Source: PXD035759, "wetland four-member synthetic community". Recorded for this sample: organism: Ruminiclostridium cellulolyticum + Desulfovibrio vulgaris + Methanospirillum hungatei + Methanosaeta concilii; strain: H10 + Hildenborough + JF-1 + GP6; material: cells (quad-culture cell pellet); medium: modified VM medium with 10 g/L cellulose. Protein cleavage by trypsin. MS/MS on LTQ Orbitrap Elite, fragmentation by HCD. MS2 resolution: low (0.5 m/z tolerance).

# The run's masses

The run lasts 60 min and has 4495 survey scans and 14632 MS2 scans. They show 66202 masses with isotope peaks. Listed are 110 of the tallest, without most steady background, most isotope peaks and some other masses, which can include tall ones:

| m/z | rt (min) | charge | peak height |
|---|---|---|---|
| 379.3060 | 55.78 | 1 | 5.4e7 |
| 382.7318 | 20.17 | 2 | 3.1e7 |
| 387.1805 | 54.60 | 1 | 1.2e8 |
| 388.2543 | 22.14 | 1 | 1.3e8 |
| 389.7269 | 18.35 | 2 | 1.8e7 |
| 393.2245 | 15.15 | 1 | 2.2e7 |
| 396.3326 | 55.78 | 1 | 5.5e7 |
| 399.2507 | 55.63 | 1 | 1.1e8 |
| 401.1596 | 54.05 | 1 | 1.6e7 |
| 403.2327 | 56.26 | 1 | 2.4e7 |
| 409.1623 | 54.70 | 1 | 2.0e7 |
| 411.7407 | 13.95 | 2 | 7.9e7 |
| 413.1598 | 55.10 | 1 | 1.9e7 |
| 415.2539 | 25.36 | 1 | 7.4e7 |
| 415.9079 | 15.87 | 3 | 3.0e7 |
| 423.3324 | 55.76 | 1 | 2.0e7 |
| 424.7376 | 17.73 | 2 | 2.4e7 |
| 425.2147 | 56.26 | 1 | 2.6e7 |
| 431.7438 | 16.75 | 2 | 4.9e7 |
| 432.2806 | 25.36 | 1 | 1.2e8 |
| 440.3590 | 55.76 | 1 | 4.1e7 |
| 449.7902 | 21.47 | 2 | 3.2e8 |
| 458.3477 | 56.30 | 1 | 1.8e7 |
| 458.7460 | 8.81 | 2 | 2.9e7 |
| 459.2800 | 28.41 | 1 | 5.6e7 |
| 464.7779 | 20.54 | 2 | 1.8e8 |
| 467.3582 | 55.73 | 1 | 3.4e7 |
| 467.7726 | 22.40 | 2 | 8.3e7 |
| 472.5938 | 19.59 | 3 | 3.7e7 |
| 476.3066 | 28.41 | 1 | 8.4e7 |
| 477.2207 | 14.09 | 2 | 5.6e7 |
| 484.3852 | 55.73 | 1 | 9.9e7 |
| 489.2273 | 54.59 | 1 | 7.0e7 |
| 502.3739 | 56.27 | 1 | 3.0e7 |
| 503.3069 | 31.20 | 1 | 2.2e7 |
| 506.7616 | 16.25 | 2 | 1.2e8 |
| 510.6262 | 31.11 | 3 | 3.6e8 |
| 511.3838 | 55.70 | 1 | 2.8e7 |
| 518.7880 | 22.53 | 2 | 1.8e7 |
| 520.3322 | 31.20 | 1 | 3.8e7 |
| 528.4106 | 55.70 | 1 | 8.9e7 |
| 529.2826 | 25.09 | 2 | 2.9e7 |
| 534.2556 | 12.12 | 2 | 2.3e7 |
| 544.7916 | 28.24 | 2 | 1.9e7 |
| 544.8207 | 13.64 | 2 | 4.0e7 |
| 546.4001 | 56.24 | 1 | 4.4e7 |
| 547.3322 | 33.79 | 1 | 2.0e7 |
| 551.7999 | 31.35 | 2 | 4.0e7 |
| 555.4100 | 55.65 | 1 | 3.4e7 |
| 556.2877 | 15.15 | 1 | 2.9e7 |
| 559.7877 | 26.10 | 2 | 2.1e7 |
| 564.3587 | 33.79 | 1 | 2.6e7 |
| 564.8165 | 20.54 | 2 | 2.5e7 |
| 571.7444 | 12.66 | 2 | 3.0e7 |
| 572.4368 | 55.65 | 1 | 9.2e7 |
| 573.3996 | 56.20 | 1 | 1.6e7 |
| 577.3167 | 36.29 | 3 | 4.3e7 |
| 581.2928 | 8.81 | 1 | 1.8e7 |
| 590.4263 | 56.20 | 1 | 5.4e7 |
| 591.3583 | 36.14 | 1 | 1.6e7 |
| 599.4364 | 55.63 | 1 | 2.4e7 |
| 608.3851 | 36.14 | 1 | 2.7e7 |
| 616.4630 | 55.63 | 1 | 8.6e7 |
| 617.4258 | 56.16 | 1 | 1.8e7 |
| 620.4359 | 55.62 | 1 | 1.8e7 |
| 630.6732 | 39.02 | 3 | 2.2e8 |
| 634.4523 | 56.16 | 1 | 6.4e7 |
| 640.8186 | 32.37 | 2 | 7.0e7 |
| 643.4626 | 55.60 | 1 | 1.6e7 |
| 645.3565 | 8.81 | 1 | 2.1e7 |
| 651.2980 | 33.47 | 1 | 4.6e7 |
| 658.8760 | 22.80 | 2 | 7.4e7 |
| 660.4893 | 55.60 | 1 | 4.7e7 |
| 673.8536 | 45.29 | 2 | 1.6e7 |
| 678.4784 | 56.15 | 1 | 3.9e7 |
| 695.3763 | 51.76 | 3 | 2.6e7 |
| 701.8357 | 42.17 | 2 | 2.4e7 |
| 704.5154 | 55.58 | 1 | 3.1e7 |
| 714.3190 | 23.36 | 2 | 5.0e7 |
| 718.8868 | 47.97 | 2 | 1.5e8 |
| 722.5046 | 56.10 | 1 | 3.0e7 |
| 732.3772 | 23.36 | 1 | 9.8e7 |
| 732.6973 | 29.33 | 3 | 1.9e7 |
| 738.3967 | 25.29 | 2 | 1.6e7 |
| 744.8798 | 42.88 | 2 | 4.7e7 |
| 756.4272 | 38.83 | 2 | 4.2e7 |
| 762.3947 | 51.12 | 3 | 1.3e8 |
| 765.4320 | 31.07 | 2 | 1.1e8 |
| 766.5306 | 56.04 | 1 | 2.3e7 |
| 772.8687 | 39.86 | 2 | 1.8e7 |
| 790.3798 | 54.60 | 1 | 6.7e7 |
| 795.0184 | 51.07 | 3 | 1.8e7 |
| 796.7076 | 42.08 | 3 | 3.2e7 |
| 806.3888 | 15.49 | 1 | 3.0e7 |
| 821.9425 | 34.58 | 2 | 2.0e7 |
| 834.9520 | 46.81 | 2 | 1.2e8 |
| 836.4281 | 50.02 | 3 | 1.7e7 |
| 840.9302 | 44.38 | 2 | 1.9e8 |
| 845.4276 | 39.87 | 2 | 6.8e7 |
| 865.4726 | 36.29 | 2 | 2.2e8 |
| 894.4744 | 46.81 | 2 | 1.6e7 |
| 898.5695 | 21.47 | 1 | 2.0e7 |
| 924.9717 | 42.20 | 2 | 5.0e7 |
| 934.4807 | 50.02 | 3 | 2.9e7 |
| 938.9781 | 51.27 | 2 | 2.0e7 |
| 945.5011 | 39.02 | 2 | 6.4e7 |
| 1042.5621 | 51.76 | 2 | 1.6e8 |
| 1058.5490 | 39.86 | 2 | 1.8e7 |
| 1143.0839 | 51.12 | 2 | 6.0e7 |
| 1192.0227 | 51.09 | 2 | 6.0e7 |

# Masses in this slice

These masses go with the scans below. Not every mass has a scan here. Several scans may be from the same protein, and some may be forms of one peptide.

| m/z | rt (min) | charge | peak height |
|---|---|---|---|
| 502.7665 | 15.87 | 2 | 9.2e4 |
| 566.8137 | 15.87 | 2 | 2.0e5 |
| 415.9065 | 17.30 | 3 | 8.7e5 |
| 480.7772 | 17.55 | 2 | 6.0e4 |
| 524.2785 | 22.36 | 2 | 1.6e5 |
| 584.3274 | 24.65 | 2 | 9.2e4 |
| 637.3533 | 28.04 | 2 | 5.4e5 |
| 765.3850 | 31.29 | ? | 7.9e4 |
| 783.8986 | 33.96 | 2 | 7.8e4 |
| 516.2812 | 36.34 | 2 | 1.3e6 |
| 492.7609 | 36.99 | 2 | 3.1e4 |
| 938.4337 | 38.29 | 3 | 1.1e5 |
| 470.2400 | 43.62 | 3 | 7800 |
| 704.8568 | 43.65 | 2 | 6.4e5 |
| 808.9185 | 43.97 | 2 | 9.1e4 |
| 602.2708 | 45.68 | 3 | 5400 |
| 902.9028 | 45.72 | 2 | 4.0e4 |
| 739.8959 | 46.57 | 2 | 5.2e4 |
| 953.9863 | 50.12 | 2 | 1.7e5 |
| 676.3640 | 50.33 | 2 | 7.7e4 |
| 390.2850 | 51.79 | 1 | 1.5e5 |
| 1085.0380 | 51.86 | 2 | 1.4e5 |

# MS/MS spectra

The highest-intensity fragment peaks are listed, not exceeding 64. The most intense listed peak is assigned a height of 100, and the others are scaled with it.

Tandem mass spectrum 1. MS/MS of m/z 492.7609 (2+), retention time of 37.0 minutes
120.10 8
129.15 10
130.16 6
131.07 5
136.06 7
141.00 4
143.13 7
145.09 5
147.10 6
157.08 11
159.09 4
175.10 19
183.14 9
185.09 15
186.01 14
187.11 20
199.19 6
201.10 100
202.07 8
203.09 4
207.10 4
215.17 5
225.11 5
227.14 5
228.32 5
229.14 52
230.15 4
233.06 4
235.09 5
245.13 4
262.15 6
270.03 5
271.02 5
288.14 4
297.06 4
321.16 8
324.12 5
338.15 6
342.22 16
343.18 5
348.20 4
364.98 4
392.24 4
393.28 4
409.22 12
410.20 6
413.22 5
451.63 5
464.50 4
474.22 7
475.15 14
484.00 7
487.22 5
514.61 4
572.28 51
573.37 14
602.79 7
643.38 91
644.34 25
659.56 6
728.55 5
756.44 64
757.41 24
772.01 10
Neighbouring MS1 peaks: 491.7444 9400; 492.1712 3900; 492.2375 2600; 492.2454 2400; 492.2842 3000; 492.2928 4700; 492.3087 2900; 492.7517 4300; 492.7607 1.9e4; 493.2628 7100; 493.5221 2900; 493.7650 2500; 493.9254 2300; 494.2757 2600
Fragment assignments:
mz,ion
201.10,a2
643.38,y5
756.44,y6
229.14,b2
572.28,y4
644.34,y5 M+1
757.41,y6 M+1
175.10,y1
342.22,b3
573.37,y4 M+1
409.22,y3
157.08,y1-H2O
321.16,y2-NH3
136.06,imm. Y
338.15,y2
324.12,b3-H2O
413.22,b4
392.24,y3-NH3
First choice: DLLAYAYR
Certainty: near certain, 99%

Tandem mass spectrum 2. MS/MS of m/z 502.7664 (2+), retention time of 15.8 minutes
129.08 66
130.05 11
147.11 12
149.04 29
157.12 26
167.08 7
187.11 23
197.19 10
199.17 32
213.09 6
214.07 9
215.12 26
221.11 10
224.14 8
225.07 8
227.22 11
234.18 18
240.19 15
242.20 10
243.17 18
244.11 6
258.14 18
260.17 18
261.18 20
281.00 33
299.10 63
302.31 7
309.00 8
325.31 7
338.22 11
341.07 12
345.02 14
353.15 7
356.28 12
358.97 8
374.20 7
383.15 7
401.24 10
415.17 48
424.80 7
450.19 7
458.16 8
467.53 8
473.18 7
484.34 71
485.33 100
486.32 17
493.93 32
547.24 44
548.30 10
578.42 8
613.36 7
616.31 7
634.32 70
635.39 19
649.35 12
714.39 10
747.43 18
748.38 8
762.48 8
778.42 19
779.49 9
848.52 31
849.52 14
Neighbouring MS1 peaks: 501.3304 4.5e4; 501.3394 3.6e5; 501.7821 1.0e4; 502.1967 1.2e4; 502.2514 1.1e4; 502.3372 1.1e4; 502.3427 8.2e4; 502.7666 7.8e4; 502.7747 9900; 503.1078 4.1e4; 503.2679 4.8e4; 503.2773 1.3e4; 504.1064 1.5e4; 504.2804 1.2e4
Fragment assignments:
mz,ion
634.32,y6
129.08,a2
547.24,y5
493.93,parent-H2O 2+
848.52,y8
157.12,b2
635.39,y6 M+1
258.14,b3
234.18,y2
747.43,y7
240.19,b3-H2O
849.52,y8 M+1
147.11,y1
548.30,y5 M+1
748.38,y7 M+1
458.16,b5
450.19,y4
353.15,b4-H2O
424.80,y8 2+
616.31,y6-H2O
374.20,y7 2+
First choice: GVTLSPTDSK
Certainty: near certain, 98%

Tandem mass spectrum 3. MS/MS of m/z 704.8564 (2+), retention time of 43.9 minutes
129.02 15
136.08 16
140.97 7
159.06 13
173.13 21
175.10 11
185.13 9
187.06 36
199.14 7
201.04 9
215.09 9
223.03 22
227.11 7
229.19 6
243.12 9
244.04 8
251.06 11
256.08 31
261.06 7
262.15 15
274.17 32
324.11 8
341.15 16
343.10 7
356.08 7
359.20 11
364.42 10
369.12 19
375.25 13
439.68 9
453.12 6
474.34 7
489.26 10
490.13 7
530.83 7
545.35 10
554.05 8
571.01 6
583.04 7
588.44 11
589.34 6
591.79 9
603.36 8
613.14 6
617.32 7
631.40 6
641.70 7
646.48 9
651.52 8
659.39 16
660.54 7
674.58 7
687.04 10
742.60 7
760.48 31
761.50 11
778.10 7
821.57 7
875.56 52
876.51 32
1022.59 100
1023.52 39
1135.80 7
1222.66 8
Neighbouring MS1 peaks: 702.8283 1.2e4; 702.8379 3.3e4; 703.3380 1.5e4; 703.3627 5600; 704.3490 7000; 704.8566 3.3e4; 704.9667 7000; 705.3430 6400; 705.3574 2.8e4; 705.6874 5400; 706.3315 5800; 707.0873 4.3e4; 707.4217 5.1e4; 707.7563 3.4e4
Fragment assignments:
mz,ion
1022.59,y9
875.56,y8
1023.52,y9 M+1
187.06,b2
876.51,y8 M+1
274.17,b3
760.48,y7
256.08,b3-H2O
369.12,b4-H2O
659.39,y6
262.15,y2
375.25,y3
159.06,a2
359.20,a4
588.44,y5
761.50,y7 M+1
175.10,y1
1222.66,y11
821.57,b8
474.34,y4
660.54,y6 M+1
631.40,b6-H2O
First choice: GESIFDTANVLSR
Certainty: near certain, 99%

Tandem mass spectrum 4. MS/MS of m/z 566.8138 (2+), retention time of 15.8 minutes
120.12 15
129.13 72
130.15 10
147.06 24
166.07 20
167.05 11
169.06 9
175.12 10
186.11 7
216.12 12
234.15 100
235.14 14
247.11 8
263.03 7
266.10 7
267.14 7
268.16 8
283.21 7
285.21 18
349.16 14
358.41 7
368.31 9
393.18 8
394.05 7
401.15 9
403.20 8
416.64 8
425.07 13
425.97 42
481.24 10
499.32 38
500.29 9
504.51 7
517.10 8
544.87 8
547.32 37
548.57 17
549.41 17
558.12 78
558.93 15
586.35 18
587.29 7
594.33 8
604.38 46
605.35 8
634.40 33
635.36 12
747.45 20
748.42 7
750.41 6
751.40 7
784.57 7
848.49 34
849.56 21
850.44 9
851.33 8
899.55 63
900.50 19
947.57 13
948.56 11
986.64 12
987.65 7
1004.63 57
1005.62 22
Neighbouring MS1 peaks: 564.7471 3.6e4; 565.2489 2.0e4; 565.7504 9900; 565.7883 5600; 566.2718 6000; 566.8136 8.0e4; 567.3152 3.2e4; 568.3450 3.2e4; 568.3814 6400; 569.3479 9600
Compared with scan 2, this peptide measures about 128.09 Da heavier. The peaks in common include scan 2's y1, y2, y5, y6, y7 and y8. Moved by the same mass: scan 2's b2 to 285.21 (b3 here), b5 to 586.35 (b6 here).
Fragment assignments:
mz,ion
234.15,y2
558.12,parent-H2O 2+
129.13,y1-H2O
899.55,b9
1004.63,y10
499.32,b5
547.32,y5
848.49,y8
634.40,y6
147.06,y1
1005.62,y10 M+1
849.56,y8 M+1
747.45,y7
900.50,b9 M+1
586.35,b6
285.21,b3
349.16,y3
947.57,y9
986.64,b10
216.12,y2-H2O
635.36,y6 M+1
368.31,b4-H2O
169.06,b2-NH3
500.29,b5 M+1
268.16,b3-NH3
587.29,b6 M+1
267.14,b3-H2O
748.42,y7 M+1
987.65,b10 M+1
358.41,a4
784.57,b8
186.11,b2
First choice: KGVTLSPTDSK
Certainty: near certain, 99%

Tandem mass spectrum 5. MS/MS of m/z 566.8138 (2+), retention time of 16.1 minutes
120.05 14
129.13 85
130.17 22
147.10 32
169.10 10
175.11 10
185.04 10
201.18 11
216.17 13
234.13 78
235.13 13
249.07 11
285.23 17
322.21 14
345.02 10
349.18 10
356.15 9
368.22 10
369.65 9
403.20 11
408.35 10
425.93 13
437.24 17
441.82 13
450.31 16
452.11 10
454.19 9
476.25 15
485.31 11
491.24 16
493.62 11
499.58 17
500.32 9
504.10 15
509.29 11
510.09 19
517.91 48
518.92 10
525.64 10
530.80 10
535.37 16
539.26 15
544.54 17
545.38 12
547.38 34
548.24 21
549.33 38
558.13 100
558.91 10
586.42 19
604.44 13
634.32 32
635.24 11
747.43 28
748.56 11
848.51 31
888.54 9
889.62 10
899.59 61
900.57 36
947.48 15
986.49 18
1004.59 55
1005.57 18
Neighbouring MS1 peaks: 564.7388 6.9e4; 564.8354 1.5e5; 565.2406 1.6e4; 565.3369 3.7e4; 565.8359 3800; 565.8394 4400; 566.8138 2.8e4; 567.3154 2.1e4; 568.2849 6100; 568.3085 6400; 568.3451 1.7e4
The same precursor as scan 4 and at about the same time. Shared peaks include scan 4's y2, y3, y5, y6, y7, y8, y9 and y10.
Fragment assignments:
mz,ion
558.13,parent-H2O 2+
129.13,y1-H2O
234.13,y2
899.59,b9
1004.59,y10
900.57,b9 M+1
547.38,y5
147.10,y1
634.32,y6
848.51,y8
747.43,y7
586.42,b6
1005.57,y10 M+1
986.49,b10
285.23,b3
450.31,y4
947.48,y9
216.17,y2-H2O
635.24,y6 M+1
748.56,y7 M+1
368.22,b4-H2O
349.18,y3
169.10,b2-NH3
First choice: KGVTLSPTDSK
Certainty: near certain, 99%

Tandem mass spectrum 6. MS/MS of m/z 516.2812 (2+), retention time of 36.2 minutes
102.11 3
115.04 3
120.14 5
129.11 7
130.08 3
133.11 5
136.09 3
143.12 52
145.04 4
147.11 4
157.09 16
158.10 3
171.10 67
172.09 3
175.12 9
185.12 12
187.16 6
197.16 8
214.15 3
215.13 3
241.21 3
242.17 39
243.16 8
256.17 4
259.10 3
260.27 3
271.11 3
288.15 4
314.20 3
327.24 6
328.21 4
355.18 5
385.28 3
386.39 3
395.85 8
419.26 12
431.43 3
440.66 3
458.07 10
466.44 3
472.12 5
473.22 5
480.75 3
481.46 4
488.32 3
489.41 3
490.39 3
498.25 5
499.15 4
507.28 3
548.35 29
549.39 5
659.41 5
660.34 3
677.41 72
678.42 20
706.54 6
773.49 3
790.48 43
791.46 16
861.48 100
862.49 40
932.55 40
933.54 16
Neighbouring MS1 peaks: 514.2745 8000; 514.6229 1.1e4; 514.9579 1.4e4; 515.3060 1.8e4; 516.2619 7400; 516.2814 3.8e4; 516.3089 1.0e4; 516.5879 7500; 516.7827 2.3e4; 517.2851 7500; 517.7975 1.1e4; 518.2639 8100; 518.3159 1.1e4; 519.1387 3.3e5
Fragment assignments:
mz,ion
861.48,y7
677.41,y5
171.10,b2
143.12,a2
790.48,y6
932.55,y8
862.49,y7 M+1
242.17,b3
548.35,y4
678.42,y5 M+1
791.46,y6 M+1
933.54,y8 M+1
157.09,y1-H2O
419.26,y3
175.12,y1
395.85,y6 2+
327.24,a4
355.18,b4
659.41,y5-H2O
549.39,y4 M+1
288.15,y2
507.28,parent-H2O 2+
214.15,a3
773.49,y6-NH3
271.11,y2-NH3
First choice: VAALEEMLR
Certainty: near certain, 99%

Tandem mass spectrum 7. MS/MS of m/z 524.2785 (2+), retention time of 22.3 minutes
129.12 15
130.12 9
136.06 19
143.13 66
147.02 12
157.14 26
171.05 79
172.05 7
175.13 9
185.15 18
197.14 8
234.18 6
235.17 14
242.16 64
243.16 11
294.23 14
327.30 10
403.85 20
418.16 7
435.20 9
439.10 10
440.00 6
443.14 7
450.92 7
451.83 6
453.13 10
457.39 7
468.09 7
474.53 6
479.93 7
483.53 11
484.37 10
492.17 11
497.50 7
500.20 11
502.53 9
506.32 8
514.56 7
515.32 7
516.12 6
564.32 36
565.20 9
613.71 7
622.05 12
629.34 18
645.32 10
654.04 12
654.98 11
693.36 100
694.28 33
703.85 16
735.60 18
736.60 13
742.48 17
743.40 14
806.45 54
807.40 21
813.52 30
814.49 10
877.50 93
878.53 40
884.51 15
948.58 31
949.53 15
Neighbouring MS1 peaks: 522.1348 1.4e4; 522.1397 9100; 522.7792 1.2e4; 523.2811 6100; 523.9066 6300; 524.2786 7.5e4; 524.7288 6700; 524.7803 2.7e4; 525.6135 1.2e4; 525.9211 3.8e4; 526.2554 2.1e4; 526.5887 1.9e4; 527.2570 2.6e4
Relative to scan 6, the neutral mass is about 15.99 Da heavier. The peaks in common include scan 6's b2, b3 and y1. Shifted by that mass, divided by the ion's charge: scan 6's y3 to 435.20, y4 to 564.32, y5 to 693.36, y6 to 806.45, y6 2+ to 403.85.
Fragment assignments:
mz,ion
693.36,y5
877.50,y7
171.05,b2
143.13,a2
242.16,b3
806.45,y6
878.53,y7 M+1
564.32,y4
694.28,y5 M+1
948.58,y8
157.14,y1-H2O
807.40,y6 M+1
403.85,y6 2+
949.53,y8 M+1
327.30,a4
565.20,y4 M+1
435.20,y3
175.13,y1
515.32,parent-H2O 2+
418.16,y3-NH3
First choice: VAALEEM(+15.99)LR
Certainty: near certain, 99%

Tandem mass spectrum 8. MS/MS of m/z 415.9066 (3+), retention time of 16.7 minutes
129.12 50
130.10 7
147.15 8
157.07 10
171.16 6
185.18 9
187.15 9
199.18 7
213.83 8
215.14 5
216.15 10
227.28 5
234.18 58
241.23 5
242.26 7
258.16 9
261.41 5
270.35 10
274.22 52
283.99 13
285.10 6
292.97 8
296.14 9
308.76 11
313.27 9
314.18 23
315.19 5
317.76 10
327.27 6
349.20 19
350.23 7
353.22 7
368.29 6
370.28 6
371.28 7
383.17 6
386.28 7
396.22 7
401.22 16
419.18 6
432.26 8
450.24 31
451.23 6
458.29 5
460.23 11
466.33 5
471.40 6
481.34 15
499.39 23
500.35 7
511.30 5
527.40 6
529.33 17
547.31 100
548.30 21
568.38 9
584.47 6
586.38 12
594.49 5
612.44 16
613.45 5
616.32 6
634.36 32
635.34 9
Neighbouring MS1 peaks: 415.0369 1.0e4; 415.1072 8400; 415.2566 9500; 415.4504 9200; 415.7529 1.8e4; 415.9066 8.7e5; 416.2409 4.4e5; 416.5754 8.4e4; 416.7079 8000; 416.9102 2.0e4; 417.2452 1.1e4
Against scan 4, this peptide measures about 113.08 Da heavier. Recurring here: scan 4's y1, y2, y3, y5 and y6. Moved by the same mass: scan 4's b5 to 612.44 (b6 here).
Fragment assignments:
mz,ion
547.31,y5
234.18,y2
274.22,y5 2+
129.12,y1-H2O
634.36,y6
450.24,y4
499.39,b5
548.30,y5 M+1
349.20,y3
529.33,y5-H2O
612.44,b6
481.34,b5-H2O
317.76,y6 2+
216.15,y2-H2O
635.34,y6 M+1
147.15,y1
432.26,y4-H2O
242.26,b2
500.35,b5 M+1
451.23,y4 M+1
613.45,b6 M+1
First choice: IKGVTLSPTDSK
Certainty: near certain, 99%

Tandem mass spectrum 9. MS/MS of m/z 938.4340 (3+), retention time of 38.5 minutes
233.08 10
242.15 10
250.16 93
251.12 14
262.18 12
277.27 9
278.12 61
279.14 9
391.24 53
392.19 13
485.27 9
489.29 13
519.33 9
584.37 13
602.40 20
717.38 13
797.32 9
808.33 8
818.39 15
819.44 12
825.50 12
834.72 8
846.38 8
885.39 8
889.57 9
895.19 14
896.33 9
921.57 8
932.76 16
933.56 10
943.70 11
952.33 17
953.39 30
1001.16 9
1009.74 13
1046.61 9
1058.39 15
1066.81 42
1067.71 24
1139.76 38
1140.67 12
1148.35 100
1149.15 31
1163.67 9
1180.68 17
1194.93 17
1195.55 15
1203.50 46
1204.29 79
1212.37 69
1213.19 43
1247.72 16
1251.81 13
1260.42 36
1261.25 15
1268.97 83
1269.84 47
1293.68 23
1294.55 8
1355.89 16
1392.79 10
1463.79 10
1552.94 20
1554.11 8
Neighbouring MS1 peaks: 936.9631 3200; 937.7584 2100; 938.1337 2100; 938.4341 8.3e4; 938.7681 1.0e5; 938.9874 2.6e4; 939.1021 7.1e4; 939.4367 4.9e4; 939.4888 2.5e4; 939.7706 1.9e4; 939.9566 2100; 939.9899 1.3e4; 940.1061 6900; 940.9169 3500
Fragment assignments:
mz,ion
1148.35,y20 2+
250.16,a2
1268.97,y22 2+
1212.37,y21 2+
278.12,b2
391.24,b3
1066.81,y19 2+
602.40,y5
1552.94,y14
952.33,y17 2+
1247.72,y11
818.39,y7 or b14-H2O 2+
895.19,y16 2+
584.37,y5-H2O
1009.74,y18 2+
489.29,y4
717.38,y6
392.19,b3 M+1
262.18,y2
519.33,b4
1046.61,y9
1554.11,y14 M+1
846.38,y22 3+
First choice: NYLQYNDNHVGTFSNNNTDLNISR
Certainty: near certain, 99%

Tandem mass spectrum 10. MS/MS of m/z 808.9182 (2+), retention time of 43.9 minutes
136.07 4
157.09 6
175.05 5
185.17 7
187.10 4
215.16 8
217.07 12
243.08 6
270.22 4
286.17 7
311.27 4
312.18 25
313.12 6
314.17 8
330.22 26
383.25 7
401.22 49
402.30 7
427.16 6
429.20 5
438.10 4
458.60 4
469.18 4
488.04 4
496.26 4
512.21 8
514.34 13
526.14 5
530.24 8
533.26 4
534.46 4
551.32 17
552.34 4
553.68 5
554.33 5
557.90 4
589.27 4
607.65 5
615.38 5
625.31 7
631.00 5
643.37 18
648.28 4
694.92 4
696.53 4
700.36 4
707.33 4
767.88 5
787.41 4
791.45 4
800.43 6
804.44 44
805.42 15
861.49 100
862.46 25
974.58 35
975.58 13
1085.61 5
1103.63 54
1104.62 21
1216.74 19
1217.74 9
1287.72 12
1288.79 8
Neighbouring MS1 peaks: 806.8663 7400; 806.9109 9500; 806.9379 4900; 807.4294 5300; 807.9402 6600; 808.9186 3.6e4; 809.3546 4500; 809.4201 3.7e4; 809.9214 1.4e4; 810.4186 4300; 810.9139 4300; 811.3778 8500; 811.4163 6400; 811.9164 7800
Fragment assignments:
mz,ion
861.49,y9
1103.63,y11
401.22,b4
804.44,y8
974.58,y10
330.22,b3
862.46,y9 M+1
312.18,b3-H2O
1104.62,y11 M+1
1216.74,y12
643.37,b6
551.32,y5
805.42,y8 M+1
975.58,y10 M+1
514.34,b5
1287.72,y13
217.07,b2
1217.74,y12 M+1
1288.79,y13 M+1
383.25,b4-H2O
402.30,b4 M+1
625.31,b6-H2O
157.09,y1-H2O
1085.61,y11-H2O
175.05,y1
615.38,a6
533.26,y5-H2O
787.41,y8-NH3
496.26,b5-H2O
707.33,y7
First choice: DTLAIEIGPGVGSMTR
Certainty: near certain, 99%

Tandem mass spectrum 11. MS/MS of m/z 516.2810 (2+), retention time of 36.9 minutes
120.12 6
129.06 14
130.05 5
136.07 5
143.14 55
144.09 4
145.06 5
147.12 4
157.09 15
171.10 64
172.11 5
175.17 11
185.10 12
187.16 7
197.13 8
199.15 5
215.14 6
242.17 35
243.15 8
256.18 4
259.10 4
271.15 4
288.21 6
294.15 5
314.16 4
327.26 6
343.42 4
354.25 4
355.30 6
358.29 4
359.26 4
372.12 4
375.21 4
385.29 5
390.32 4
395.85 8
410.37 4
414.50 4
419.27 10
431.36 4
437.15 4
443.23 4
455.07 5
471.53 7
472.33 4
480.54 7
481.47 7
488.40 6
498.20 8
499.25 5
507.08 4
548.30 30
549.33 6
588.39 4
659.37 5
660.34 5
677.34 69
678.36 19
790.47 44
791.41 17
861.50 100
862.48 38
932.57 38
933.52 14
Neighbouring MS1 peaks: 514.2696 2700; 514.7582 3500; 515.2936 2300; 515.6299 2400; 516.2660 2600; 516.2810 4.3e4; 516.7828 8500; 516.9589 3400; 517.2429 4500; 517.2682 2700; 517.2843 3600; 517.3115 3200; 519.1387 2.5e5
Same precursor as scan 6. Shared peaks include that scan's y2, y3, y4, y5, y6, y6 2+, y7 and y8.
Fragment assignments:
mz,ion
861.50,y7
677.34,y5
171.10,b2
143.14,a2
790.47,y6
932.57,y8
862.48,y7 M+1
242.17,b3
548.30,y4
678.36,y5 M+1
791.41,y6 M+1
157.09,y1-H2O
933.52,y8 M+1
175.17,y1
419.27,y3
395.85,y6 2+
355.30,b4
549.33,y4 M+1
327.26,a4
288.21,y2
659.37,y5-H2O
271.15,y2-NH3
First choice: VAALEEMLR
Certainty: near certain, 99%

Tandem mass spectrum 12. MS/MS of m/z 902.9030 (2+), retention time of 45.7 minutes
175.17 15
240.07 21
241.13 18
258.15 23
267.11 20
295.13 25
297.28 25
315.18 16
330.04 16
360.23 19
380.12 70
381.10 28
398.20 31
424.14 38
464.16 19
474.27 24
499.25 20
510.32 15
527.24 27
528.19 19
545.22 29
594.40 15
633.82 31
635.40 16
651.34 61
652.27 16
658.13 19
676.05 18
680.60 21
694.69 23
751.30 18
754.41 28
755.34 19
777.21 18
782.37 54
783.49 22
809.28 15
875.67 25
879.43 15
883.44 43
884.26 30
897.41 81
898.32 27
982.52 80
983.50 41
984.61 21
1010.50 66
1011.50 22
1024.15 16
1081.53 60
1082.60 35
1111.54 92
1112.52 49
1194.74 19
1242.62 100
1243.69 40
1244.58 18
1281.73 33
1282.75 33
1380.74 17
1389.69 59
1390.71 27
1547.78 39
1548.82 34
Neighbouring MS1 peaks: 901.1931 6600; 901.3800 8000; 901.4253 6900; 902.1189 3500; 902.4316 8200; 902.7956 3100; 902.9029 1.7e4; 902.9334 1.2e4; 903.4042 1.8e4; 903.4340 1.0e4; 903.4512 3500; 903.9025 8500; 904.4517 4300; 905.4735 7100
Fragment assignments:
mz,ion
1242.62,y11
1111.54,y10
897.41,y8
1010.50,y9
651.34,y6
1389.69,y12
782.37,y7
1112.52,y10 M+1
1243.69,y11 M+1
1547.78,y14
1548.82,y14 M+1
398.20,b4-H2O
545.22,b5-H2O
1390.71,y12 M+1
898.32,y8 M+1
297.28,b3-H2O
258.15,b2
783.49,y7 M+1
1011.50,y9 M+1
240.07,b2-H2O
777.21,b7-H2O
652.27,y6 M+1
315.18,b3
175.17,y1
879.43,y8-H2O
594.40,y5
First choice: EQGTFMTIDMGGTNFR
Certainty: near certain, 99%

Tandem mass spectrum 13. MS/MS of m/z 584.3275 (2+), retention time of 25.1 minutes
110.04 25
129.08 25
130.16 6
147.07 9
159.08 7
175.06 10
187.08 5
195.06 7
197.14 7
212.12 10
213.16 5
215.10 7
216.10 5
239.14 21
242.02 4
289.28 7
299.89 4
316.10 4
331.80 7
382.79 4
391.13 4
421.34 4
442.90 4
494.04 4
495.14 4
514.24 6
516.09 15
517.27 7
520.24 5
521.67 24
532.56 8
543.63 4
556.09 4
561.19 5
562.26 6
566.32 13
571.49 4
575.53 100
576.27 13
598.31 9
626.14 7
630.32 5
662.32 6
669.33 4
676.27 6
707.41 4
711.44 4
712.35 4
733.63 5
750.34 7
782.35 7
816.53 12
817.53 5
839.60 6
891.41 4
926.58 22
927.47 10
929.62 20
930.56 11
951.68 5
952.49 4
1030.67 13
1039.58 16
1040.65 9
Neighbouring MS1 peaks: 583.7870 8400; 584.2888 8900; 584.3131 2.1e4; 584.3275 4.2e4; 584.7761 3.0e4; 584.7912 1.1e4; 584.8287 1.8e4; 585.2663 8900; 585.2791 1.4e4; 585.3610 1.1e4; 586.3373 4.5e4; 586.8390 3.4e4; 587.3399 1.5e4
Fragment assignments:
mz,ion
575.53,parent-H2O 2+
239.14,b2
929.62,y8
516.09,y9 2+
1030.67,y9
816.53,y7
930.56,y8 M+1
175.06,y1
289.28,y2
817.53,y7 M+1
711.44,y6-H2O
421.34,b4-H2O
First choice: HTLSVLVENR
Certainty: near certain, 99%

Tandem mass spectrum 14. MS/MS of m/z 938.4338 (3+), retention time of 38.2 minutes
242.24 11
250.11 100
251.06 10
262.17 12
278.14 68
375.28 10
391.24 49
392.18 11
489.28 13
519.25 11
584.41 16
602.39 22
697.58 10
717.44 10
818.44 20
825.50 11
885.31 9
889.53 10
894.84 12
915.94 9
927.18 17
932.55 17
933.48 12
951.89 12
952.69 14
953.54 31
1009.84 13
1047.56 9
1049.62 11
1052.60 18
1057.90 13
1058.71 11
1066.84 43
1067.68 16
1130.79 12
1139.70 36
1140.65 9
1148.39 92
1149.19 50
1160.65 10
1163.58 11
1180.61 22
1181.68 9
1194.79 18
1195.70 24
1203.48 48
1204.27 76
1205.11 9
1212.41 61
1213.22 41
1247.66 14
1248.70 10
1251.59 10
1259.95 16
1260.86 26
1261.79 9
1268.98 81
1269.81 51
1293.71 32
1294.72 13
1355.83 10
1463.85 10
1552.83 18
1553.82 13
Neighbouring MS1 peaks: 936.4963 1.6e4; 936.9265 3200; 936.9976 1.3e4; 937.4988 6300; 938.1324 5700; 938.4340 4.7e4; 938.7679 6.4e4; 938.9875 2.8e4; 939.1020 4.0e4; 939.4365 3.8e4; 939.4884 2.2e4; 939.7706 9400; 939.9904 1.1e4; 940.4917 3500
Same precursor as scan 9 and at about the same time. Shared peaks include scan 9's y11, y14, y17 2+, y18 2+, y19 2+, y20 2+, y21 2+ and y22 2+.
Fragment assignments:
mz,ion
250.11,a2
1148.39,y20 2+
1268.98,y22 2+
278.14,b2
1212.41,y21 2+
391.24,b3
1066.84,y19 2+
602.39,y5
818.44,y7
1552.83,y14
932.55,y8
584.41,y5-H2O
1247.66,y11
489.28,y4
1009.84,y18 2+
1553.82,y14 M+1
933.48,y8 M+1
262.17,y2
951.89,y17 2+
392.18,b3 M+1
519.25,b4
375.28,y3
1248.70,y11 M+1
717.44,y6
1160.65,y10
First choice: NYLQYNDNHVGTFSNNNTDLNISR
Certainty: near certain, 99%

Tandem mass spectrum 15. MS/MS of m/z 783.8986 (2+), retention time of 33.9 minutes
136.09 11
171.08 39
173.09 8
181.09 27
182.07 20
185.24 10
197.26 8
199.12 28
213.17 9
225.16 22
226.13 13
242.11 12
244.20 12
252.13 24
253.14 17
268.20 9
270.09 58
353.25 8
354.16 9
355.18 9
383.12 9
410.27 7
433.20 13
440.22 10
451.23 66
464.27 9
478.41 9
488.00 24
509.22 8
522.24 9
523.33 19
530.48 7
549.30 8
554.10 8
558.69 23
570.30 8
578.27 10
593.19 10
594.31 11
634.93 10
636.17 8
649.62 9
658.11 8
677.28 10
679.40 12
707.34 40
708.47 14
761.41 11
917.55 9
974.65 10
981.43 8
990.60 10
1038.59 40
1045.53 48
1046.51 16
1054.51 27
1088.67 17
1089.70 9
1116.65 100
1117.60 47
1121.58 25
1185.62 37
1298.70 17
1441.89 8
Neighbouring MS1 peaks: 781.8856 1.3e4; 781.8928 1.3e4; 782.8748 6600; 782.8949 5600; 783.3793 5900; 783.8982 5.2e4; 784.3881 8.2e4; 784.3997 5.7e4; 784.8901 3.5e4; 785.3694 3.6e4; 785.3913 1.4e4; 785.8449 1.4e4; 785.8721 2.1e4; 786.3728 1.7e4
Fragment assignments:
mz,ion
1116.65,b13
451.23,y4
1045.53,b12
1117.60,b13 M+1
707.34,b8
1185.62,a14
488.00,b11 2+
182.07,y1
523.33,b12 2+
253.14,y2
1046.51,b12 M+1
708.47,b8 M+1
433.20,y4-H2O
679.40,a8
136.09,imm. Y
594.31,b7
974.65,b11
593.19,y6
440.22,b5
917.55,b10
522.24,y5
354.16,y3
509.22,a6
First choice: ASSGHPGLPLGAAPTAY
Certainty: near certain, 99%

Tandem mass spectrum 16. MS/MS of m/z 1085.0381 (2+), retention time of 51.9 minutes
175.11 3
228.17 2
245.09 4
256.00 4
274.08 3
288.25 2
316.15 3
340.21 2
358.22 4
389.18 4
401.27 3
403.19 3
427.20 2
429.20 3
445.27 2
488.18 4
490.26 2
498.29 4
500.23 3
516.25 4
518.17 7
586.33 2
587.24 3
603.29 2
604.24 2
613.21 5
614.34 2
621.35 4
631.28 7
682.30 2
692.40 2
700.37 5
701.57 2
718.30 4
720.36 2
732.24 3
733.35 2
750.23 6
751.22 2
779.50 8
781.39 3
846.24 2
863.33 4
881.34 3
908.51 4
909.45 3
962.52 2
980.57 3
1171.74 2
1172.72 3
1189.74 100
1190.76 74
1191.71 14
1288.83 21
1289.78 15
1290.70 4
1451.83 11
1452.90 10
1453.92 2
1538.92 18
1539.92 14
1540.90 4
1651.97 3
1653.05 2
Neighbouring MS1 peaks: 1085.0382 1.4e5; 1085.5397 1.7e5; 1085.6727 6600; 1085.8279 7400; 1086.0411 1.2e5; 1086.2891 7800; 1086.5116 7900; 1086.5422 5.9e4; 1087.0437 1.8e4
Fragment assignments:
mz,ion
1189.74,y11
1190.76,y11 M+1
1288.83,y12
1538.92,y14
1289.78,y12 M+1
1539.92,y14 M+1
1451.83,y13
1452.90,y13 M+1
779.50,y7
518.17,b5
631.28,b6
700.37,b7-H2O
613.21,b6-H2O
389.18,b4
621.35,y5
863.33,b8-H2O
908.51,y8
256.00,b3-H2O
718.30,b7
1651.97,y15
881.34,b8
500.23,b5-H2O
1172.72,y11-NH3
401.27,y3
980.57,b9
909.45,y8 M+1
274.08,b3
962.52,b9-H2O
490.26,a5
1171.74,y11-H2O
692.40,y6
603.29,a6
614.34,b6-H2O M+1
1653.05,y15 M+1
288.25,y2
701.57,b7-H2O M+1
First choice: DSADELSYVPALESAGYILR
Certainty: near certain, 99%

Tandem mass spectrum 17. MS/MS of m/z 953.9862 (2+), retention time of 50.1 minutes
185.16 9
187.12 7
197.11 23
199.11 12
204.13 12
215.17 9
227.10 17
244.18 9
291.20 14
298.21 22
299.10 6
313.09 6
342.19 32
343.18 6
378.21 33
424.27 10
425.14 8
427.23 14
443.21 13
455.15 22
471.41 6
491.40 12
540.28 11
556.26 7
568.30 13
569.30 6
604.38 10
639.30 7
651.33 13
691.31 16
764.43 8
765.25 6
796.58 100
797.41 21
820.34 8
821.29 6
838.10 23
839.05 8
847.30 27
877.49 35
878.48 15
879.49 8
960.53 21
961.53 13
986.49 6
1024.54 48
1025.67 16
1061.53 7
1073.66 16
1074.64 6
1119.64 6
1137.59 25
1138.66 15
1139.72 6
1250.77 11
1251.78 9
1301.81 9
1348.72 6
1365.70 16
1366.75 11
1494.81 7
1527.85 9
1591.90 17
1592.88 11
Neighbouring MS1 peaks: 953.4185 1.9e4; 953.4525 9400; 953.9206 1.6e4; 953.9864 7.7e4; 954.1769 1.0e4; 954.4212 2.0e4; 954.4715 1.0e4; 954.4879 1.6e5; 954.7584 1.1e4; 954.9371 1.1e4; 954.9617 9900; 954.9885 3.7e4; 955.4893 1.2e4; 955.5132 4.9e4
Fragment assignments:
mz,ion
796.58,y15 2+
1024.54,y10
877.49,y9
378.21,y4
1137.59,y11
838.10,y16-H2O 2+
197.11,b2-H2O
298.21,b3-H2O
1591.90,y15
691.31,y7
1025.67,y10 M+1
1365.70,y13
1138.66,y11 M+1
878.48,y9 M+1
291.20,y3
491.40,y5
204.13,y2
1366.75,y13 M+1
1592.88,y15 M+1
1250.77,y12
604.38,y6
215.17,b2
1251.78,y12 M+1
820.34,y8
1494.81,y14
639.30,b6-H2O
1348.72,y13-NH3
1119.64,y11-H2O
First choice: ITTPEDLIM(+15.99)GESLLSSGK
Certainty: near certain, 99%

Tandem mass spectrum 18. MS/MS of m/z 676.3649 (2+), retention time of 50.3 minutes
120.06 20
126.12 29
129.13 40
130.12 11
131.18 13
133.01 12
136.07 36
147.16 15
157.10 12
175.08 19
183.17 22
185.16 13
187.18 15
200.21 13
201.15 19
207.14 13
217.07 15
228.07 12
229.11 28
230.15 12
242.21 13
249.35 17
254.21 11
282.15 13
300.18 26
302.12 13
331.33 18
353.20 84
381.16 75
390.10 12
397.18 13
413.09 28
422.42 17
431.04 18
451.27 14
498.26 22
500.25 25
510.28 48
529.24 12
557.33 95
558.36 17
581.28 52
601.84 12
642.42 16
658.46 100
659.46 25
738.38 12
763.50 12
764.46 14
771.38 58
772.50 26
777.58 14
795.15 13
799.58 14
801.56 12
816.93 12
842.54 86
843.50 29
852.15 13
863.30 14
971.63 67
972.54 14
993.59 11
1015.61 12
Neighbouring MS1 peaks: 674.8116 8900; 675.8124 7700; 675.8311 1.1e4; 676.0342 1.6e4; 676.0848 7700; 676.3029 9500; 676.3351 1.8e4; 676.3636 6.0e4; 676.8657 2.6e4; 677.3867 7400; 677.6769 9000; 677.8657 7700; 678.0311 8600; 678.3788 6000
Fragment assignments:
mz,ion
658.46,y6
557.33,y5
842.54,y8
353.20,a4
381.16,b4
971.63,y9
771.38,y7
581.28,b6
510.28,b5
843.50,y8 M+1
772.50,y7 M+1
500.25,y4
659.46,y6 M+1
175.08,y1
558.36,y5 M+1
972.54,y9 M+1
282.15,b3
157.10,y1-H2O
254.21,a3
First choice: (-17.03)-QGLVEALTGPVER
Certainty: near certain, 99%

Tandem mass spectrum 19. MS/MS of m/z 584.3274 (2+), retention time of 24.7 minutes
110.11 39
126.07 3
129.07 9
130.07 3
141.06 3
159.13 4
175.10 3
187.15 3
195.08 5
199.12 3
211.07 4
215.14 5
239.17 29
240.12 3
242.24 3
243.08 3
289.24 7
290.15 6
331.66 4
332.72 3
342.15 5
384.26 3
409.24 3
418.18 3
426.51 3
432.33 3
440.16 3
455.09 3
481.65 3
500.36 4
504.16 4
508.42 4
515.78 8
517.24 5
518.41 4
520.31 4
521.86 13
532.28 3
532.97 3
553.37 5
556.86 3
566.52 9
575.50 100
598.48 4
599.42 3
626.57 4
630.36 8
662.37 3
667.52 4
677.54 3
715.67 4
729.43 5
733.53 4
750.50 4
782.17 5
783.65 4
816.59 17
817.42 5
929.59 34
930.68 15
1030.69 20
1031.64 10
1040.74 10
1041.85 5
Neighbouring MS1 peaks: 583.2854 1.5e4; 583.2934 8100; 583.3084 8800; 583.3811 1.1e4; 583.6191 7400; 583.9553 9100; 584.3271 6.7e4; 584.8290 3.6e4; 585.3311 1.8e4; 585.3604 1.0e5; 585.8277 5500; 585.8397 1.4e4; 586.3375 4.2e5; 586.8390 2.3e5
The same precursor as scan 13 and at about the same time. Recurring here: that scan's b2, y1, y2, y7, y8 and y9.
Fragment assignments:
mz,ion
575.50,parent-H2O 2+
929.59,y8
239.17,b2
1030.69,y9
816.59,y7
930.68,y8 M+1
1031.64,y9 M+1
630.36,y5
289.24,y2
817.42,y7 M+1
729.43,y6
517.24,y4
520.31,b5-H2O
211.07,a2
750.50,b7
500.36,y4-NH3
175.10,y1
418.18,y3
First choice: HTLSVLVENR
Certainty: near certain, 99%

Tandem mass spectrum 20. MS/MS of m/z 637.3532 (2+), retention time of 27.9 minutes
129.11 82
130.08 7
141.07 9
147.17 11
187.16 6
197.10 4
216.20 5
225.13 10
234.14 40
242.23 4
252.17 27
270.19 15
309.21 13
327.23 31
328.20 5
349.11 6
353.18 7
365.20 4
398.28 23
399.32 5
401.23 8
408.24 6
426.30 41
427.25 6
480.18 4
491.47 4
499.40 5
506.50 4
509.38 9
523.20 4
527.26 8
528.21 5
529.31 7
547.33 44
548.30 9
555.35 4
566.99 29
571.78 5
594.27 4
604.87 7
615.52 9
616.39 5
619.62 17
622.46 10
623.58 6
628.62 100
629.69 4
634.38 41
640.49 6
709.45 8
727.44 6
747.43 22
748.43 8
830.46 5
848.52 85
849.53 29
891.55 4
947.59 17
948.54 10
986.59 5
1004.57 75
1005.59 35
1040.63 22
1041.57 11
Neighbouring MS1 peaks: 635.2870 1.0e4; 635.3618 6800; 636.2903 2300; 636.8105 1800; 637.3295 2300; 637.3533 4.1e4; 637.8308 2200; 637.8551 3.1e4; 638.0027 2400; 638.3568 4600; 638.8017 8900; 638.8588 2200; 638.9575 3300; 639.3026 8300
Relative to scan 8, this peptide measures about 27.99 Da heavier. Shared peaks include scan 8's y1, y2, y3, y5 and y6. Moved by the same mass: that scan's b2 to 270.19, b5 to 527.26, b6 to 640.49.
Fragment assignments:
mz,ion
628.62,parent-H2O 2+
848.52,y8
129.11,y1-H2O
1004.57,y10
547.33,y5
426.30,b4
634.38,y6
234.14,y2
1005.59,y10 M+1
327.23,b3
849.53,y8 M+1
566.99,y11 2+
252.17,b2-H2O
398.28,a4
747.43,y7
1040.63,b10
947.59,y9
270.19,b2
309.21,b3-H2O
147.17,y1
1041.57,b10 M+1
622.46,b6-H2O
948.54,y9 M+1
509.38,b5-H2O
548.30,y5 M+1
748.43,y7 M+1
527.26,b5
709.45,b7-H2O
529.31,y5-H2O
349.11,y3
427.25,b4 M+1
640.49,b6
727.44,b7
408.24,b4-H2O
499.40,a5
830.46,y8-H2O
216.20,y2-H2O
986.59,y10-H2O
242.23,a2
First choice: (+27.99)-IKGVTLSPTDSK
Certainty: very likely, 85%

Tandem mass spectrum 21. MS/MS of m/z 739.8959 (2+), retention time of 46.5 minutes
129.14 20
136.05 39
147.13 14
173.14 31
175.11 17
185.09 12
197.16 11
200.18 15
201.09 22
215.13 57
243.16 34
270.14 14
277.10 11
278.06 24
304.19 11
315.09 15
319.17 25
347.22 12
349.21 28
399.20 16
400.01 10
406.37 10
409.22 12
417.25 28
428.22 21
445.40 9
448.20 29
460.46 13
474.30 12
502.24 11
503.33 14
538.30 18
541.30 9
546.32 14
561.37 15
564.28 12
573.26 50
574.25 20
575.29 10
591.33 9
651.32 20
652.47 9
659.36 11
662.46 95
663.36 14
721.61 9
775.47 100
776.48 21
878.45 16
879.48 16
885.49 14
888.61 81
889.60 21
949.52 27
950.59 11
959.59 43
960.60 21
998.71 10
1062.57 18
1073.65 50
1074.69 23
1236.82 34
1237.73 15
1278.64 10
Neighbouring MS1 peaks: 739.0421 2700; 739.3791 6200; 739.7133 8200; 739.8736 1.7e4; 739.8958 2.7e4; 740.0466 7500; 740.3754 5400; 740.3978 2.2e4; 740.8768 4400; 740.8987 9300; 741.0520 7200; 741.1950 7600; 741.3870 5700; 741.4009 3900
Fragment assignments:
mz,ion
775.47,y7
662.46,y6
888.61,y8
215.13,a2
1073.65,y10
573.26,b5-H2O
959.59,y9
136.05,imm. Y
243.16,b2
1236.82,y11
448.20,y4
319.17,y3
1074.69,y10 M+1
960.60,y9 M+1
776.48,y7 M+1
889.60,y8 M+1
175.11,y1
561.37,y5
1237.73,y11 M+1
663.36,y6 M+1
503.33,b4-NH3
502.24,b4-H2O
406.37,b3
591.33,b5
First choice: ELYNALITIEGSR
Certainty: near certain, 99%

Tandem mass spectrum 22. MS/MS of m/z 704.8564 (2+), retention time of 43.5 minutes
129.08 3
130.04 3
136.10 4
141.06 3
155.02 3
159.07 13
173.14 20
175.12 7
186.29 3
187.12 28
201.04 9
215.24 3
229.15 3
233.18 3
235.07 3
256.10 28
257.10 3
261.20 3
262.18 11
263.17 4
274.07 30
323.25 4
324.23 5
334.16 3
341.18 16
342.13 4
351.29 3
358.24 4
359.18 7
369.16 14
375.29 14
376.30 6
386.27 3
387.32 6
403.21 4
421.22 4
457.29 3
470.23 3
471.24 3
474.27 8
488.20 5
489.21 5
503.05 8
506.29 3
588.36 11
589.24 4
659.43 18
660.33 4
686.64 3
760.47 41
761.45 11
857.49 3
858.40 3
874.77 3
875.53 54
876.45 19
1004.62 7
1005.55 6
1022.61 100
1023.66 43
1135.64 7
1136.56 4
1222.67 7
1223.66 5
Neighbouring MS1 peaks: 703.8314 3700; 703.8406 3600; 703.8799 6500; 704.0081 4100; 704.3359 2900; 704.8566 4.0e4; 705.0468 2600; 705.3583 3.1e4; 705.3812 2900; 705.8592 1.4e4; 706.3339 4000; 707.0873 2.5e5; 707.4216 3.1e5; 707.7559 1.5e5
The same precursor as scan 3 and at about the same time. Shared peaks include that scan's y3, y4, y5, y6, y7, y8, y9 and y11.
Fragment assignments:
mz,ion
1022.61,y9
875.53,y8
1023.66,y9 M+1
760.47,y7
274.07,b3
187.12,b2
256.10,b3-H2O
876.45,y8 M+1
659.43,y6
375.29,y3
369.16,b4-H2O
159.07,a2
761.45,y7 M+1
588.36,y5
262.18,y2
503.05,y9-H2O 2+
474.27,y4
175.12,y1
1135.64,y10
359.18,a4
1222.67,y11
1004.62,y9-H2O
387.32,b4
1223.66,y11 M+1
589.24,y5 M+1
358.24,y3-NH3
1136.56,y10 M+1
660.33,y6 M+1
857.49,y8-H2O
457.29,y4-NH3
506.29,a5
First choice: GESIFDTANVLSR
Certainty: near certain, 99%

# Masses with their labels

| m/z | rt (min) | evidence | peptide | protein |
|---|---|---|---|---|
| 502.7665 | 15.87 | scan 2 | GVTLSPTDSK | cellulase (B8I593) |
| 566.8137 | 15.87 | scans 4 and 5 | KGVTLSPTDSK | cellulase (B8I593) |
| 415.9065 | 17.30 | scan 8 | IKGVTLSPTDSK | cellulase (B8I593) |
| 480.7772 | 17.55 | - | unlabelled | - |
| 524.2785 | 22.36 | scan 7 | VAALEEM(+15.99)LR | Acetolactate synthase small subunit (B8I1T9) |
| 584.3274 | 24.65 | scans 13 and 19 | HTLSVLVENR | Acetolactate synthase small subunit (B8I1T9) |
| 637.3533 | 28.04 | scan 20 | (+27.99)-IKGVTLSPTDSK | cellulase (B8I593) |
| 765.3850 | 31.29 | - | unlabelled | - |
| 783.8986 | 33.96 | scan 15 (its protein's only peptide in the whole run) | ASSGHPGLPLGAAPTAY | Transketolase (B8I1R8) (rests on one peptide) |
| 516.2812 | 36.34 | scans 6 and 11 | VAALEEMLR | Acetolactate synthase small subunit (B8I1T9) |
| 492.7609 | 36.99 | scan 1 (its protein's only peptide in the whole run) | DLLAYAYR | Phenylacetate-coenzyme A ligase, putative (Q726B2) (rests on one peptide) |
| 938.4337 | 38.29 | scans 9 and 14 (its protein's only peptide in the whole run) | NYLQYNDNHVGTFSNNNTDLNISR | Pyridoxal-dependent decarboxylase (B8I9E1) (rests on one peptide) |
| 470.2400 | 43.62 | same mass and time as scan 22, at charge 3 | GESIFDTANVLSR | Ornithine carbamoyltransferase (B8I8A9) |
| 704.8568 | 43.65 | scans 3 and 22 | GESIFDTANVLSR | Ornithine carbamoyltransferase (B8I8A9) |
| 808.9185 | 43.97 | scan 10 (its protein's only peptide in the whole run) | DTLAIEIGPGVGSMTR | rsmA (rests on one peptide) |
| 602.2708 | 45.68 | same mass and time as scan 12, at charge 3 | EQGTFMTIDMGGTNFR | Hexokinase (B8I0V5) |
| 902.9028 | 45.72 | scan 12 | EQGTFMTIDMGGTNFR | Hexokinase (B8I0V5) |
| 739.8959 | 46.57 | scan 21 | ELYNALITIEGSR | DUF2520 domain-containing protein (B8I2Z5) |
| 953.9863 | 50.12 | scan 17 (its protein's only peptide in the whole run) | ITTPEDLIM(+15.99)GESLLSSGK | ispD (rests on one peptide) |
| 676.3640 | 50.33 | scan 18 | (-17.03)-QGLVEALTGPVER | DUF2520 domain-containing protein (B8I2Z5) |
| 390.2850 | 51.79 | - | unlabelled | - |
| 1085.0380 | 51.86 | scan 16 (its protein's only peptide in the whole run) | DSADELSYVPALESAGYILR | N-acetyltransferase domain-containing protein (B8I7N2) (rests on one peptide) |

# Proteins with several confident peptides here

- Scans 2, 4, 5, 8 and 20: 3 peptides of cellulase (Ccel_0286, B8I593). These scans cover residues 291-302 of its 308 residues.
- Scans 6, 7, 11, 13 and 19: 2 peptides of Acetolactate synthase small subunit (Ccel_3436, B8I1T9). These scans cover residues 4-13 and 132-140 of its 169 residues.
- Scans 18 and 21: 2 peptides of DUF2520 domain-containing protein (Ccel_1788, B8I2Z5). These scans cover residues 128-140 and 218-230 of its 281 residues.